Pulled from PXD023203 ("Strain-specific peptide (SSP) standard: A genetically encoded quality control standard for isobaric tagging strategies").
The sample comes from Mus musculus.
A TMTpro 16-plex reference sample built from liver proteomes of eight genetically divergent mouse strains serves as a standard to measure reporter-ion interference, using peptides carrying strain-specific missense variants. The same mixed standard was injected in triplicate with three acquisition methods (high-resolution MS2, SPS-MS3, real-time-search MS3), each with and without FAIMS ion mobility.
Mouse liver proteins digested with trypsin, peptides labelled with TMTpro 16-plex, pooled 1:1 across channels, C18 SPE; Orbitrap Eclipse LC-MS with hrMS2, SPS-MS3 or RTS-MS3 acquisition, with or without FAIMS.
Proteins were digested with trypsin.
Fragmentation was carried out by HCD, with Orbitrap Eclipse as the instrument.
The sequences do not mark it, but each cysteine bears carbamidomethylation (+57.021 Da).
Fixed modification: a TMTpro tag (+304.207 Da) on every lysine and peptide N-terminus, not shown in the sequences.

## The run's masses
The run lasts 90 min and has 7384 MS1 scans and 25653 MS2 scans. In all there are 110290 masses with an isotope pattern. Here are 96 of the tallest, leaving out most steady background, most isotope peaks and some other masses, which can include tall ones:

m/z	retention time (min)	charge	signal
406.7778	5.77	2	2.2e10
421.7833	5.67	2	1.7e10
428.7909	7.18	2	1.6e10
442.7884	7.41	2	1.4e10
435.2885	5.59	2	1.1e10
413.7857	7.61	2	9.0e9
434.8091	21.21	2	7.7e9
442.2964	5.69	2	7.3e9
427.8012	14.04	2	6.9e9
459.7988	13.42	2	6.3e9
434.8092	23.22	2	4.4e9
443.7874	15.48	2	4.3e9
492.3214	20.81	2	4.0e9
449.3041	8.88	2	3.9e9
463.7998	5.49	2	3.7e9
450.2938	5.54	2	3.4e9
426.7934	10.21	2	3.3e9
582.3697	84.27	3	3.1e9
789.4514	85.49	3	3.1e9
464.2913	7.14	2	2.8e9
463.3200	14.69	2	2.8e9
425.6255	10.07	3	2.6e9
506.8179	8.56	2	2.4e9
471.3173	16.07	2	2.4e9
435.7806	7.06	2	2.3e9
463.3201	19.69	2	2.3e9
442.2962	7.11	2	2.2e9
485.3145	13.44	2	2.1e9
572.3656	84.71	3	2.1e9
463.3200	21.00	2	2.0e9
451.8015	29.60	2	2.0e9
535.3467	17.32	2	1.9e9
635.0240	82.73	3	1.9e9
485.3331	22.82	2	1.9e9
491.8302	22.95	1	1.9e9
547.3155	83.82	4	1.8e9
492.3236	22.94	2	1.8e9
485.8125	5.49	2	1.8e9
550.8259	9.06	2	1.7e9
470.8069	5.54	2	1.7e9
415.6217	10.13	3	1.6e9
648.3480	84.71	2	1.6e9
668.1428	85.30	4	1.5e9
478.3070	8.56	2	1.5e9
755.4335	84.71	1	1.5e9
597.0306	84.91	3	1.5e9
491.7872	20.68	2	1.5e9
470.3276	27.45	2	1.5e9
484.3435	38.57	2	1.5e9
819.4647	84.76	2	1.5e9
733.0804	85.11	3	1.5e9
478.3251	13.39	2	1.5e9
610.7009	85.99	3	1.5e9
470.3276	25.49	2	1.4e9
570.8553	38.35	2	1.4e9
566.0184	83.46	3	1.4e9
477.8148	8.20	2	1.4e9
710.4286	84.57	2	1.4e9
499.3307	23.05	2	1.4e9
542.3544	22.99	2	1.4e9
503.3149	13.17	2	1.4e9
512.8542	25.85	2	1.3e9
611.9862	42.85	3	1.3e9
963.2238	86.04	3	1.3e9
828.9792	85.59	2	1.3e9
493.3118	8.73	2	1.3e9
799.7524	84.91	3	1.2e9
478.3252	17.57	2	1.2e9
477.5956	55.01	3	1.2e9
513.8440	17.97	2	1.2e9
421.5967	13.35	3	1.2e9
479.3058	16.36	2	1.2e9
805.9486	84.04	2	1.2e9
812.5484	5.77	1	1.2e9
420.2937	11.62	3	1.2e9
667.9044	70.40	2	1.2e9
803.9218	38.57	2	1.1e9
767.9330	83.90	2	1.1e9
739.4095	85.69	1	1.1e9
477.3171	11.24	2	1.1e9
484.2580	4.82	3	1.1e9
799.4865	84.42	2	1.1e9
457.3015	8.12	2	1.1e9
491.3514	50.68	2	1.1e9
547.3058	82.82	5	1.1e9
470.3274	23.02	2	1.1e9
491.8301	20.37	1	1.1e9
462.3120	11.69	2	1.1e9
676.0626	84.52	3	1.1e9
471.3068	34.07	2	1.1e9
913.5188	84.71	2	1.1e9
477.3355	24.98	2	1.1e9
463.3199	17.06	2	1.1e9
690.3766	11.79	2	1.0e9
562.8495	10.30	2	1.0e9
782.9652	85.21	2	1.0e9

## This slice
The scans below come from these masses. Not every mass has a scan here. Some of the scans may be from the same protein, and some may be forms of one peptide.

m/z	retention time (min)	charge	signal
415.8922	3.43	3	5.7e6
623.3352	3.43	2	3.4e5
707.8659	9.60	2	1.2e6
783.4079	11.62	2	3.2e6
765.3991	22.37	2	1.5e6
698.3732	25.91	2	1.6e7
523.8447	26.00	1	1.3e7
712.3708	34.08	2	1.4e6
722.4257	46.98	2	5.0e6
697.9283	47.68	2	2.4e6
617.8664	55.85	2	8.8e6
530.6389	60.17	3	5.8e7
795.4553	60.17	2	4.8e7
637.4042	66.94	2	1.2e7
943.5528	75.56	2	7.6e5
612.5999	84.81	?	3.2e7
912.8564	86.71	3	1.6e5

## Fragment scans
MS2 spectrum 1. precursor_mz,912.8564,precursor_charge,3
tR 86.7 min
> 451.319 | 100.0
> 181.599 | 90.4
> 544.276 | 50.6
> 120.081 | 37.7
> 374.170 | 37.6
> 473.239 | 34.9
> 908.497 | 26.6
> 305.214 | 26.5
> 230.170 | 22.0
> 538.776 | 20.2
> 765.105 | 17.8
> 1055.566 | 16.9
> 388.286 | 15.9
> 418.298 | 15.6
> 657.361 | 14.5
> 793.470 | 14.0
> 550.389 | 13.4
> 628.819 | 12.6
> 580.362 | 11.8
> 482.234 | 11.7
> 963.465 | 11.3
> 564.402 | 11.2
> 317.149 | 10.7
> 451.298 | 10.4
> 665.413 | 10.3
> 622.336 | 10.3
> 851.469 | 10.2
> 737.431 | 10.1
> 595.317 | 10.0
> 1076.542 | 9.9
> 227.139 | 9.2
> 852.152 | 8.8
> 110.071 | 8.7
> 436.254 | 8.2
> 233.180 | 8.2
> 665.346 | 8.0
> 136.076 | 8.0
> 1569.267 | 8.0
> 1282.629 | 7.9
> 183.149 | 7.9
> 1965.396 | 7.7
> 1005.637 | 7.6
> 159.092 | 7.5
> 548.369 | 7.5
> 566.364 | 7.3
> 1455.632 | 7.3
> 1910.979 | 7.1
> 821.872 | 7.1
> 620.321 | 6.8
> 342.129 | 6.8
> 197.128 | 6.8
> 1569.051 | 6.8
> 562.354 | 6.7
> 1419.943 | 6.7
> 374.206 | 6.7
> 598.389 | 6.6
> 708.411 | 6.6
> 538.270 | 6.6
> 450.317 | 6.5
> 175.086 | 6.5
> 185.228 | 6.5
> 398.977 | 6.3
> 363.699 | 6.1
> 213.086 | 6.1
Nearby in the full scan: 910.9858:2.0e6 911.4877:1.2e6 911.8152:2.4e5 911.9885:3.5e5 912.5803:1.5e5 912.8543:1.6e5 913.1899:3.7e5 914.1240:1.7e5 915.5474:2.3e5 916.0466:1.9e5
Suggested sequence: DTTPDELLSAVLTAVLQDVK, 90%
Annotation: 451.319 (y1) | 550.389 (y2) | 665.413 (y3) | 793.470 (y4) | 1005.637 (y6) | 622.336 (b3) | 963.465 (b6) | 1076.542 (b7) | 580.362 (y8-H2O++) | 342.129 (internal PDE) | 305.214 (whole tag)

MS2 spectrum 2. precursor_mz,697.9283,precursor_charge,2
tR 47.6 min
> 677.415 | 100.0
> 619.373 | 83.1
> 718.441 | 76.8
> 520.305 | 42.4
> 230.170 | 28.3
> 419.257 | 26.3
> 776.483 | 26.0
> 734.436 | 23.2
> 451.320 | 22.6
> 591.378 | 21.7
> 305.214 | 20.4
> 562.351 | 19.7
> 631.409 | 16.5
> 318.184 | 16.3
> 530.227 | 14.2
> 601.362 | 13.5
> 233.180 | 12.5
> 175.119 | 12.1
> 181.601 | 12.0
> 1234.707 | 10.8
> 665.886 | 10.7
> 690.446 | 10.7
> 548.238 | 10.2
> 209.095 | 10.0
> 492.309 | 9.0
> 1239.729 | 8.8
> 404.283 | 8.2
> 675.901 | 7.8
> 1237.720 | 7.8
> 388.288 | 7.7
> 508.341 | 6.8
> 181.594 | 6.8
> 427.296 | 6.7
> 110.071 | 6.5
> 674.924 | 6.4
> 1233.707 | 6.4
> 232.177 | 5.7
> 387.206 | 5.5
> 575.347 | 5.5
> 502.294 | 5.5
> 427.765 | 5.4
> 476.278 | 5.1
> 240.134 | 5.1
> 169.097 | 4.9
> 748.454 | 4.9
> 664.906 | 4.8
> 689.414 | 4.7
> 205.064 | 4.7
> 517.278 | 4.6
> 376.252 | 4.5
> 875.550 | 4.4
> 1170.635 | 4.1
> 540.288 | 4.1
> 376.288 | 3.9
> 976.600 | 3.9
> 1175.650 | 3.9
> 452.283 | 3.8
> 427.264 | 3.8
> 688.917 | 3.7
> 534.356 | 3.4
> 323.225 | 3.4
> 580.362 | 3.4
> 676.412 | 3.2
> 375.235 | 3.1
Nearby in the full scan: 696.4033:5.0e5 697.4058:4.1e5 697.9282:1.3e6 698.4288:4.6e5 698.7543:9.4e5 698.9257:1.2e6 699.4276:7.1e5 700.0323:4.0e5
Suggested sequence: NTVVPT[+27.9949]K, 90%
Annotation: 451.320 (y1) | 580.362 (y2) | 677.415 (y3) | 776.483 (y4) | 875.550 (y5) | 976.600 (y6) | 419.257 (b1) | 520.305 (b2) | 619.373 (b3) | 718.441 (b4) | 562.351 (y2-H2O) | 502.294 (b2-H2O) | 601.362 (b3-H2O) | 492.309 (a2) | 591.378 (a3) | 690.446 (a4) | 688.917 (p-H2O++) | 689.414 (p-NH3++) | 305.214 (whole tag)

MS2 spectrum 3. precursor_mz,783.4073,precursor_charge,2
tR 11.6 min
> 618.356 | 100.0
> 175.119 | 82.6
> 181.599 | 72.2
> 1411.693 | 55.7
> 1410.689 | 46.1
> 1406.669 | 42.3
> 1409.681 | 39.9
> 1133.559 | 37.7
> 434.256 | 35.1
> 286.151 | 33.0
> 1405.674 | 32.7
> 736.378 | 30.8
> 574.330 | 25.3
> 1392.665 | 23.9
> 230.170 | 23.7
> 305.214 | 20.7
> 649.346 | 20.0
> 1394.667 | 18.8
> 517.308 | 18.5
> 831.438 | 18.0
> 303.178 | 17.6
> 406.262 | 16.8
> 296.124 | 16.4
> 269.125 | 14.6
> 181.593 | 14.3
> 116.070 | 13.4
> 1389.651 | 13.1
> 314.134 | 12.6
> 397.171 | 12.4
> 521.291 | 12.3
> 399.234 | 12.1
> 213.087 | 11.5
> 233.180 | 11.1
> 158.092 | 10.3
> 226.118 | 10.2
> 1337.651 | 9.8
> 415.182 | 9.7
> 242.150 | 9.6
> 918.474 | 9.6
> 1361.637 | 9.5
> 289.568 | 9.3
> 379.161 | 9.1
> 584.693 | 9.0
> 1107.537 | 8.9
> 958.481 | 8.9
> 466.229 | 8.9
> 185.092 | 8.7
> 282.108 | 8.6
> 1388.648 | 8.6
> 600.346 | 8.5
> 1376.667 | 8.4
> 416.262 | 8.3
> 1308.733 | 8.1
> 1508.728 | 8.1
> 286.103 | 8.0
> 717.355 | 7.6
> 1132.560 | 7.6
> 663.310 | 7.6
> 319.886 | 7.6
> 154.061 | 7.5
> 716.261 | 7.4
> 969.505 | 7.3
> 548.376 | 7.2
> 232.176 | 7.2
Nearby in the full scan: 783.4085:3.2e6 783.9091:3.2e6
Suggested sequence: ESQSPDTTIQR, 99%
Annotation: 175.119 (y1) | 303.178 (y2) | 416.262 (y3) | 517.308 (y4) | 618.356 (y5) | 1132.560 (y10) | 434.256 (b1) | 521.291 (b2) | 649.346 (b3) | 736.378 (b4) | 158.092 (y1-NH3) | 286.151 (y2-NH3) | 399.234 (y3-NH3) | 600.346 (y5-H2O) | 406.262 (a1) | 296.124 (internal PDT-H2O) | 314.134 (internal PDT) | 415.182 (internal PDTT) | 305.214 (whole tag)

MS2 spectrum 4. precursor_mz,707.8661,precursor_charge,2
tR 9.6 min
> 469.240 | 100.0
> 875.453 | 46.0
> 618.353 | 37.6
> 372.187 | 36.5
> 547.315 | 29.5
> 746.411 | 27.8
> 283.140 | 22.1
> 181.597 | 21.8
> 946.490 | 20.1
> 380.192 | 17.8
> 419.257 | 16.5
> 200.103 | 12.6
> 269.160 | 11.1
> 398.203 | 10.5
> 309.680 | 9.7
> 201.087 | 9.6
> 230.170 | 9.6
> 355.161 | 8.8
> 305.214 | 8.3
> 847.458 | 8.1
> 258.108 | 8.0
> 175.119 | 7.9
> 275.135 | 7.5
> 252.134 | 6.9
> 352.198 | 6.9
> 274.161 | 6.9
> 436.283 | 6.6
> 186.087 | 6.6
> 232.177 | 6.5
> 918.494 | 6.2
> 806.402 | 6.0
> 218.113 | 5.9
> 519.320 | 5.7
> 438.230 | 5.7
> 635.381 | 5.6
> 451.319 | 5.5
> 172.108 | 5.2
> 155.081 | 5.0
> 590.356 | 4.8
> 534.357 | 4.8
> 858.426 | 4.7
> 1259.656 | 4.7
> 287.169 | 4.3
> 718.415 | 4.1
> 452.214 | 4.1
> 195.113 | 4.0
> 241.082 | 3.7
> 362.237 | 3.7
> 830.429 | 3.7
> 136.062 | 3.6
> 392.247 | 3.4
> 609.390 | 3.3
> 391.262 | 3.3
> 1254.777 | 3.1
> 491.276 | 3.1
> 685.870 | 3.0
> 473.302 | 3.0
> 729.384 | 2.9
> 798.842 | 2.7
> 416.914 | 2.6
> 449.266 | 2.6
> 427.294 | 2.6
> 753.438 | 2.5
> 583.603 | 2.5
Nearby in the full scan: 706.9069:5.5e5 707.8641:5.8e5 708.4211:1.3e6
Suggested sequence: NQAQEAPPGQA, 99%
Annotation: 218.113 (y2) | 275.135 (y3) | 372.187 (y4) | 469.240 (y5) | 419.257 (b1) | 547.315 (b2) | 618.353 (b3) | 746.411 (b4) | 875.453 (b5) | 946.490 (b6) | 200.103 (y2-H2O) | 201.087 (y2-NH3) | 258.108 (y3-NH3) | 355.161 (y4-NH3) | 452.214 (y5-NH3) | 729.384 (b4-NH3) | 858.426 (b5-NH3) | 391.262 (a1) | 519.320 (a2) | 590.356 (a3) | 718.415 (a4) | 847.458 (a5) | 918.494 (a6) | 155.081 (internal PG) | 186.087 (internal GQ) | 195.113 (internal PP) | 252.134 (internal PPG) | 283.140 (internal PGQ) | 380.192 (internal PPGQ) | 305.214 (whole tag)

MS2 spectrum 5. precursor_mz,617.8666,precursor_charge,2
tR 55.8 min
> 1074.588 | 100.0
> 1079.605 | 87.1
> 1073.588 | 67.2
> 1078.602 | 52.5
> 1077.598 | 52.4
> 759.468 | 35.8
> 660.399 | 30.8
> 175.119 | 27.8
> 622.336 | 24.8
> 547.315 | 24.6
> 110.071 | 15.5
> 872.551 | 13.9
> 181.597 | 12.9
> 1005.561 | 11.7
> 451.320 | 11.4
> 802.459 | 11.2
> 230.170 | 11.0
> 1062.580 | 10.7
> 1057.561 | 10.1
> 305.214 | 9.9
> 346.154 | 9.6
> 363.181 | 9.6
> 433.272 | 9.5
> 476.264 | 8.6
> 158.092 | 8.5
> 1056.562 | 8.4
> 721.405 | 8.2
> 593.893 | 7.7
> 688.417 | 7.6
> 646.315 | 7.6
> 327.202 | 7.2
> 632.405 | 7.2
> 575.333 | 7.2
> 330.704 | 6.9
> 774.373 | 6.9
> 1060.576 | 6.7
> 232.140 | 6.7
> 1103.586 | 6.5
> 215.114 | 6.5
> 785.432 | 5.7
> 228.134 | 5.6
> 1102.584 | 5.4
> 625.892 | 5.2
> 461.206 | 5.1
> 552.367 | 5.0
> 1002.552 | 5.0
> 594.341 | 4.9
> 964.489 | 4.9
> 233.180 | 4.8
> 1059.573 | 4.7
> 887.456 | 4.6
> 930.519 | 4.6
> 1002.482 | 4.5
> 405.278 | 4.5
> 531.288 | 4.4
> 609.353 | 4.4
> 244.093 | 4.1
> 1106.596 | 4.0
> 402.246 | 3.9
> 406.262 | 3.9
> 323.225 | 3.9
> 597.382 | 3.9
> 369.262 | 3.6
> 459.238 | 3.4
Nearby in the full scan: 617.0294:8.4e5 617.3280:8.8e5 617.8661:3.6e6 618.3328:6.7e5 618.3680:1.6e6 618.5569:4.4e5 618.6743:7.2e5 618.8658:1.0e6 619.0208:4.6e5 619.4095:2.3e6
Suggested sequence: QNLVIMGR, 99%
Annotation: 175.119 (y1) | 232.140 (y2) | 363.181 (y3) | 476.264 (y4) | 575.333 (y5) | 688.417 (y6) | 802.459 (y7) | 433.272 (b1) | 547.315 (b2) | 660.399 (b3) | 759.468 (b4) | 872.551 (b5) | 158.092 (y1-NH3) | 215.114 (y2-NH3) | 346.154 (y3-NH3) | 459.238 (y4-NH3) | 785.432 (y7-NH3) | 405.278 (a1) | 632.405 (a3) | 609.353 (p-NH3++) | 327.202 (internal NLV) | 305.214 (whole tag)

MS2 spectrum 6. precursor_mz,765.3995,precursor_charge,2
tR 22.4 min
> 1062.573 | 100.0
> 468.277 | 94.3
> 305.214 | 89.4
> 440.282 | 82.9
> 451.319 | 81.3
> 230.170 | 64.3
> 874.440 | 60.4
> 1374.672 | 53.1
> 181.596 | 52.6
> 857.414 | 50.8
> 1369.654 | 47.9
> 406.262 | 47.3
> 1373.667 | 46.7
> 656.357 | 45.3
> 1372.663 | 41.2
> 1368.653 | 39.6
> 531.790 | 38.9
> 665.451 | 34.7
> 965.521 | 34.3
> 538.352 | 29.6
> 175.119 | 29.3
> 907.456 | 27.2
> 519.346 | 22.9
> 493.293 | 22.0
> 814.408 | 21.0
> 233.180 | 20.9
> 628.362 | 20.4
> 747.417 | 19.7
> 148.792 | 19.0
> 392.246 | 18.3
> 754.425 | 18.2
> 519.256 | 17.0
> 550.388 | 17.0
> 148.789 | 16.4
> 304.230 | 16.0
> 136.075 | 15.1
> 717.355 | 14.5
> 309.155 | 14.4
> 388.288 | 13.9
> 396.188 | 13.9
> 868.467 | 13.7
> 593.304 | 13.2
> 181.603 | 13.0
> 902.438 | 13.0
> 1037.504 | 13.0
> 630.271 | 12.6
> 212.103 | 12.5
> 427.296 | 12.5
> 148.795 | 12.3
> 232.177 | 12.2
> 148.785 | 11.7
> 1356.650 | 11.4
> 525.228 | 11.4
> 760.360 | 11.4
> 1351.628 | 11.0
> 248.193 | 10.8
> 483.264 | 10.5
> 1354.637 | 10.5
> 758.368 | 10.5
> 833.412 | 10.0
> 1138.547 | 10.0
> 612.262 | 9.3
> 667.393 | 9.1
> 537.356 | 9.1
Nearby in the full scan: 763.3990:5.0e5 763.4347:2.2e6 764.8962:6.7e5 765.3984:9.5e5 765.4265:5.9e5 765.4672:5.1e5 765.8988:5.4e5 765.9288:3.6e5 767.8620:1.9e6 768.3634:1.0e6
Suggested sequence: STYPPSGPTYR, 99%
Annotation: 175.119 (y1) | 593.304 (y5) | 874.440 (y8) | 1037.504 (y9) | 519.256 (y9++) | 1138.547 (y10) | 392.246 (b1) | 493.293 (b2) | 656.357 (b3) | 760.360 (y7-NH3) | 857.414 (y8-NH3) | 628.362 (a3) | 136.075 (Y immonium) | 305.214 (whole tag)

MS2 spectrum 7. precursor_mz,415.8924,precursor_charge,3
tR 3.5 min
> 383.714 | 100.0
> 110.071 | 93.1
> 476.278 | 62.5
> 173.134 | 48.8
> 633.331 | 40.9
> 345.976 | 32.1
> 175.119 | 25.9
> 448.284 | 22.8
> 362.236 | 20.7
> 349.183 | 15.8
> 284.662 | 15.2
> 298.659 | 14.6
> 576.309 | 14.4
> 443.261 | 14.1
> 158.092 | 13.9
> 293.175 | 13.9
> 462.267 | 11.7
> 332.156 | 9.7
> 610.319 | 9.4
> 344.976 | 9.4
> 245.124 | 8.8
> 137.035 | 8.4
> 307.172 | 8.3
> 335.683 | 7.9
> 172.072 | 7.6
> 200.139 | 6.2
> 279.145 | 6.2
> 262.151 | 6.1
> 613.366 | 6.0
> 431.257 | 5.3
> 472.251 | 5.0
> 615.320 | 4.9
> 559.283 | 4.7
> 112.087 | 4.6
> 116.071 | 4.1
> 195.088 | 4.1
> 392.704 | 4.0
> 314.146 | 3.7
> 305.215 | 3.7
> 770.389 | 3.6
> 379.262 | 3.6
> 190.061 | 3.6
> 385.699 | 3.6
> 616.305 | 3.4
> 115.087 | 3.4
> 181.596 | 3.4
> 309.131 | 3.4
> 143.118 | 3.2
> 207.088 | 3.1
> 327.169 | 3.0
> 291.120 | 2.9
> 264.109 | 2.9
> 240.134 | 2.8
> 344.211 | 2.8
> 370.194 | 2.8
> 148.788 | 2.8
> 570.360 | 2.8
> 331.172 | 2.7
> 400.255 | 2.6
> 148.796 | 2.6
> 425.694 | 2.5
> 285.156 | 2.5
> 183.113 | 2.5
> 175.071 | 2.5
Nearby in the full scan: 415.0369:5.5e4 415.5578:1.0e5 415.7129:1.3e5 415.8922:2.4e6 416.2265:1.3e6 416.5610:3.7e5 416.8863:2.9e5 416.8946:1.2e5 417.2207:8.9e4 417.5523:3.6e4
Suggested sequence: GNHGNISSR, 99%
Annotation: 175.119 (y1) | 262.151 (y2) | 349.183 (y3) | 462.267 (y4) | 576.309 (y5) | 633.331 (y6) | 770.389 (y7) | 385.699 (y7++) | 362.236 (b1) | 476.278 (b2) | 307.172 (b3++) | 335.683 (b4++) | 392.704 (b5++) | 158.092 (y1-NH3) | 245.124 (y2-NH3) | 331.172 (y3-H2O) | 332.156 (y3-NH3) | 559.283 (y5-NH3) | 615.320 (y6-H2O) | 616.305 (y6-NH3) | 298.659 (b3-NH3++) | 327.169 (b4-NH3++) | 448.284 (a2) | 172.072 (internal GN) | 175.071 (internal SS) | 195.088 (internal HG) | 285.156 (internal GNI) | 309.131 (internal NHG) | 110.071 (H immonium) | 112.087 (R-NH3 immonium) | 305.215 (whole tag)

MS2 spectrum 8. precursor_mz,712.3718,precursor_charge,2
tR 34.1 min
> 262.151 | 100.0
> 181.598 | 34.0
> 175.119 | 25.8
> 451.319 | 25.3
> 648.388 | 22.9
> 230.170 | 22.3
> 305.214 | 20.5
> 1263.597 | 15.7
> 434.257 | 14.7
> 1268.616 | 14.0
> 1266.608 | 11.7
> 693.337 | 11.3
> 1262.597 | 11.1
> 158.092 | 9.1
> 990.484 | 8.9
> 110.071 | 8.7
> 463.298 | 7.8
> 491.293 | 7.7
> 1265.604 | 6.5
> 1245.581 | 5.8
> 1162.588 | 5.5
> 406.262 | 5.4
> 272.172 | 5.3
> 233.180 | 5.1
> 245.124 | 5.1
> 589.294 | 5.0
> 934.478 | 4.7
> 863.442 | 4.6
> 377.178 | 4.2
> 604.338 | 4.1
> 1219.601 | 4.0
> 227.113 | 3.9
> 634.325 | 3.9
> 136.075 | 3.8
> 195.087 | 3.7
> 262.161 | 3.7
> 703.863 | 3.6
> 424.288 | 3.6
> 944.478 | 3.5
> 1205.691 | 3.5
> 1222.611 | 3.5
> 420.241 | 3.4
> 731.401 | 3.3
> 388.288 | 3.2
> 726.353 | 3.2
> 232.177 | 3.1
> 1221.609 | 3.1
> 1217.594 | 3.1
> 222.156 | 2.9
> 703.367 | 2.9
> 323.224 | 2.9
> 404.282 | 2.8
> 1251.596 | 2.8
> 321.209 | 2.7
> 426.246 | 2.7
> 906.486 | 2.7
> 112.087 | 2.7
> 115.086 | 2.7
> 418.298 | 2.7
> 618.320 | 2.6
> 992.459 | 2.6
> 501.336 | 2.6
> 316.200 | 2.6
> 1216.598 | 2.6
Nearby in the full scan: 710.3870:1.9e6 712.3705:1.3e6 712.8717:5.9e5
Suggested sequence: EGS[+27.9949]SIGAIDSR, 45%; or EGSS[+27.9949]IGAIDSR, 40%
Annotation (top candidate): 175.119 (y1) | 262.151 (y2) | 377.178 (y3) | 618.320 (y6) | 731.401 (y7) | 990.484 (y10) | 434.257 (b1) | 693.337 (b4) | 863.442 (b6) | 934.478 (b7) | 1162.588 (b9) | 158.092 (y1-NH3) | 245.124 (y2-NH3) | 406.262 (a1) | 906.486 (a7) | 703.367 (p-H2O++) | 703.863 (p-NH3++) | 112.087 (R-NH3 immonium) | 305.214 (whole tag)

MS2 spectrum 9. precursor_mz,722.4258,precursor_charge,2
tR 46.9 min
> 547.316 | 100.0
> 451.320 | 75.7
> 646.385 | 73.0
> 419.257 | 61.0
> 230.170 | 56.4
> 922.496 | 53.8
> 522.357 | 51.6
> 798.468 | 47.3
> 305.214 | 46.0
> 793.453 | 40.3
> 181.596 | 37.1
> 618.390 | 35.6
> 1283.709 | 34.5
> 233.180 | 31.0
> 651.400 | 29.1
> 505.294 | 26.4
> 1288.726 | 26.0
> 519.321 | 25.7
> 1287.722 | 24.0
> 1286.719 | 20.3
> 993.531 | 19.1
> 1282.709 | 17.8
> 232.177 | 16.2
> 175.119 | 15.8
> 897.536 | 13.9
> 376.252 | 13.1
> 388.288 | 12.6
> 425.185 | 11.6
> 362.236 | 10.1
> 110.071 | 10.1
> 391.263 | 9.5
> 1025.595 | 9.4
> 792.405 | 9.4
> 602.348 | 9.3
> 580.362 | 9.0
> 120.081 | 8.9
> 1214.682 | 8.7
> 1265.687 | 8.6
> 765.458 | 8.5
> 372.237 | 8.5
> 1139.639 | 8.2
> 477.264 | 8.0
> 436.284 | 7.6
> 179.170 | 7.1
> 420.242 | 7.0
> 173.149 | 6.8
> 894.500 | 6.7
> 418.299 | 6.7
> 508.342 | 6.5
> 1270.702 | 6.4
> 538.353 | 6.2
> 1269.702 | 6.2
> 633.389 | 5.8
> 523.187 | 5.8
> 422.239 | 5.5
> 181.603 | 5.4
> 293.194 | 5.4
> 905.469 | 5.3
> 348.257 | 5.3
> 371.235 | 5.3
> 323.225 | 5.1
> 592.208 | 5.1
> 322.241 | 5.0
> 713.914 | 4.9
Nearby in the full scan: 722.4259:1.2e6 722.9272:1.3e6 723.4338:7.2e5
Suggested sequence: NQVFEAK, 99%
Annotation: 451.320 (y1) | 522.357 (y2) | 651.400 (y3) | 798.468 (y4) | 897.536 (y5) | 1025.595 (y6) | 419.257 (b1) | 547.316 (b2) | 646.385 (b3) | 793.453 (b4) | 922.496 (b5) | 993.531 (b6) | 633.389 (y3-H2O) | 905.469 (b5-NH3) | 391.263 (a1) | 519.321 (a2) | 618.390 (a3) | 765.458 (a4) | 894.500 (a5) | 713.914 (p-NH3++) | 120.081 (F immonium) | 305.214 (whole tag)

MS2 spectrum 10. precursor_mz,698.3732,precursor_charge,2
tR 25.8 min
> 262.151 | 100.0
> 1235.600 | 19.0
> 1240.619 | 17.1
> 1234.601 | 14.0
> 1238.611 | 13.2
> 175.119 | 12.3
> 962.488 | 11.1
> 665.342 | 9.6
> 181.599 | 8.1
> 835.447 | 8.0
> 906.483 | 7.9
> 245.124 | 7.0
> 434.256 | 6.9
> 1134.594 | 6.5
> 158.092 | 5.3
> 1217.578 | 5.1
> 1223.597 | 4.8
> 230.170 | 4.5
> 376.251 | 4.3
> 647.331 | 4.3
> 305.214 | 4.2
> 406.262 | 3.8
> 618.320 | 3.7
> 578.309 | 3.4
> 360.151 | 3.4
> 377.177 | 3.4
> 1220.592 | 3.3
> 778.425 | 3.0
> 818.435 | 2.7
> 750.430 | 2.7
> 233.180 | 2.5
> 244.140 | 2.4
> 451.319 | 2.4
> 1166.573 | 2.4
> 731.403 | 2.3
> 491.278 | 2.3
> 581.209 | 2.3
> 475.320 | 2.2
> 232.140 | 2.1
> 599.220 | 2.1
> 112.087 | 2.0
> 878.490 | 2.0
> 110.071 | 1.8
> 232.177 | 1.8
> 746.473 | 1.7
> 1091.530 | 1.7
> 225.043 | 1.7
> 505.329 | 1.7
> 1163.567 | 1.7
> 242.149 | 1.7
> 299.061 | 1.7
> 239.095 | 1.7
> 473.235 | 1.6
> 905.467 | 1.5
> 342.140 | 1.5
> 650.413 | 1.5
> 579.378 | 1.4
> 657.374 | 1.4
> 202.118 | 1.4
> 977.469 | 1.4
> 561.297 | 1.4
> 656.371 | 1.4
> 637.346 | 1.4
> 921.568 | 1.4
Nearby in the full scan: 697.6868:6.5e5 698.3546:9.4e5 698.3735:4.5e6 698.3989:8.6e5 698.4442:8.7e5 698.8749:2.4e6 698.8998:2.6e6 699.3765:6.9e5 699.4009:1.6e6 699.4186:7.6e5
Suggested sequence: EGSSIGAIDSR, 99%
Annotation: 175.119 (y1) | 262.151 (y2) | 377.177 (y3) | 561.297 (y5) | 618.320 (y6) | 731.403 (y7) | 818.435 (y8) | 905.467 (y9) | 962.488 (y10) | 434.256 (b1) | 491.278 (b2) | 578.309 (b3) | 665.342 (b4) | 778.425 (b5) | 835.447 (b6) | 906.483 (b7) | 1134.594 (b9) | 158.092 (y1-NH3) | 244.140 (y2-H2O) | 245.124 (y2-NH3) | 360.151 (y3-NH3) | 473.235 (y4-NH3) | 647.331 (b4-H2O) | 406.262 (a1) | 637.346 (a4) | 750.430 (a5) | 878.490 (a7) | 242.149 (internal IGA) | 112.087 (R-NH3 immonium) | 305.214 (whole tag)

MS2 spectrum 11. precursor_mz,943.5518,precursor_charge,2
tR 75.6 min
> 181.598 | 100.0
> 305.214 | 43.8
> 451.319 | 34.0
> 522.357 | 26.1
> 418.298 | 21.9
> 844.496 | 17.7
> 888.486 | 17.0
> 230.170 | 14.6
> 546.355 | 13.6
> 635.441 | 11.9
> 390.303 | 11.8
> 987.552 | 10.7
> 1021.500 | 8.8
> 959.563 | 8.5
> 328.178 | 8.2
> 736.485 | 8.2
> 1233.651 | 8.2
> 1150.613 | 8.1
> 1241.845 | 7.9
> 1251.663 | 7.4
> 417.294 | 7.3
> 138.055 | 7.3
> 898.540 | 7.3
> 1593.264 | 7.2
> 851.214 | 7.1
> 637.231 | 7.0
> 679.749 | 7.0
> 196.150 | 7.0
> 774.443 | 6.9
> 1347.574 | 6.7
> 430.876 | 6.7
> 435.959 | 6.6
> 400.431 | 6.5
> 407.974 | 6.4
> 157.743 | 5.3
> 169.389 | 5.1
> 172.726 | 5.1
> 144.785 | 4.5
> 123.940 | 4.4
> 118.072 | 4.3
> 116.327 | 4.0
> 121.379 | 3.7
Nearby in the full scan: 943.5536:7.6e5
Suggested sequence: LQNNNVYTIAK, 99%
Annotation: 451.319 (y1) | 522.357 (y2) | 635.441 (y3) | 736.485 (y4) | 418.298 (b1) | 546.355 (b2) | 774.443 (b4) | 888.486 (b5) | 987.552 (b6) | 1150.613 (b7) | 1251.663 (b8) | 1233.651 (b8-H2O) | 390.303 (a1) | 959.563 (a6) | 305.214 (whole tag)

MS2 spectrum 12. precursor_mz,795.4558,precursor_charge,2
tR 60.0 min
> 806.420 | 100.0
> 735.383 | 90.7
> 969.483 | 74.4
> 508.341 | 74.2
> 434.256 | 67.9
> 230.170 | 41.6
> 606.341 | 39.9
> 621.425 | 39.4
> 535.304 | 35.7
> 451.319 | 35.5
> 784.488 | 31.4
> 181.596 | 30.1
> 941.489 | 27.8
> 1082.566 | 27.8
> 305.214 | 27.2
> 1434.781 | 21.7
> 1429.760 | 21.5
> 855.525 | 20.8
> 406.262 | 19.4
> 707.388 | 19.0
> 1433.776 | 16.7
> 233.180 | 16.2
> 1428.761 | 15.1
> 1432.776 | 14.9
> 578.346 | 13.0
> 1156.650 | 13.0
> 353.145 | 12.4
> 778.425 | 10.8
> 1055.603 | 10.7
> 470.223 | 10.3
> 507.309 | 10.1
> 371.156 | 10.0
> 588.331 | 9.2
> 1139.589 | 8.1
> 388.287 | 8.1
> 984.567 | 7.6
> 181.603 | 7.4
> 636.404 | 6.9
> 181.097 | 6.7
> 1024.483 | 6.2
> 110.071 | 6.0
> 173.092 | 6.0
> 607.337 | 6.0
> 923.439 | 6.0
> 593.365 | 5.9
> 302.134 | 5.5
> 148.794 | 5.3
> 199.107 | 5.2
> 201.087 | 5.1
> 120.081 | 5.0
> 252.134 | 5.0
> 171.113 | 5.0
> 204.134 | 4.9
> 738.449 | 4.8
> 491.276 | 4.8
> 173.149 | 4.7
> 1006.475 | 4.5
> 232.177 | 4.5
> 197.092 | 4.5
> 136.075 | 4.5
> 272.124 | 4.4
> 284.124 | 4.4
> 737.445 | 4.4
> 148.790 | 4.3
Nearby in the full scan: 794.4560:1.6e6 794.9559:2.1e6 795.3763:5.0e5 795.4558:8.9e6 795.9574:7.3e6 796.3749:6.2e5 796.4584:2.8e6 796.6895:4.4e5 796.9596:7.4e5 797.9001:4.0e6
Suggested sequence: ETAEAYLGK, 99%
Annotation: 451.319 (y1) | 508.341 (y2) | 621.425 (y3) | 784.488 (y4) | 855.525 (y5) | 984.567 (y6) | 1055.603 (y7) | 1156.650 (y8) | 434.256 (b1) | 535.304 (b2) | 606.341 (b3) | 735.383 (b4) | 806.420 (b5) | 969.483 (b6) | 1082.566 (b7) | 1139.589 (b8) | 588.331 (b3-H2O) | 406.262 (a1) | 507.309 (a2) | 578.346 (a3) | 707.388 (a4) | 778.425 (a5) | 941.489 (a6) | 171.113 (internal LG) | 173.092 (internal TA) | 201.087 (internal AE) | 272.124 (internal AEA) | 284.124 (internal TAE-H2O) | 302.134 (internal TAE) | 136.075 (Y immonium) | 305.214 (whole tag)

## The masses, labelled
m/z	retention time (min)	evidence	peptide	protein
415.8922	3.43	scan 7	GNHGNISSR	Acaa1b
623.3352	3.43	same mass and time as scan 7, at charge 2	GNHGNISSR	Acaa1b
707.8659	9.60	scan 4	NQAQEAPPGQA	Dpp3
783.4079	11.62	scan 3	ESQSPDTTIQR	Tnpo1
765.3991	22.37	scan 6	STYPPSGPTYR	Asah1
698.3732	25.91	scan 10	EGSSIGAIDSR	Cs
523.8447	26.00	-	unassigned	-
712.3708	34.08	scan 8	EGS[+27.9949]SIGAIDSR (site uncertain)	Cs
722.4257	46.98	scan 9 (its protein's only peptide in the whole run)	NQVFEAK	Gstm7 (rests on one peptide)
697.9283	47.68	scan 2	NTVVPT[+27.9949]K	Hspa5
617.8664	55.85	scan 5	QNLVIMGR	Dhfr
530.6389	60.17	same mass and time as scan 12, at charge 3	ETAEAYLGK	Hspa5
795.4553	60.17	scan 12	ETAEAYLGK	Hspa5
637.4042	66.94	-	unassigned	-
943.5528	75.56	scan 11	LQNNNVYTIAK	Ap2b1
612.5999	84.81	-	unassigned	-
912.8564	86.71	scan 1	DTTPDELLSAVLTAVLQDVK	Acaa1b

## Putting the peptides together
- Scans 1 and 7: 2 peptides of 3-ketoacyl-CoA thiolase B, peroxisomal (Acaa1b, Q8VCH0). These scans cover residues 58-77 and 159-167 of its 424 residues.
- Scans 2 and 12: 2 peptides of Endoplasmic reticulum chaperone BiP (Hspa5, P20029). These scans cover residues 156-164 and 441-447 of its 655 residues.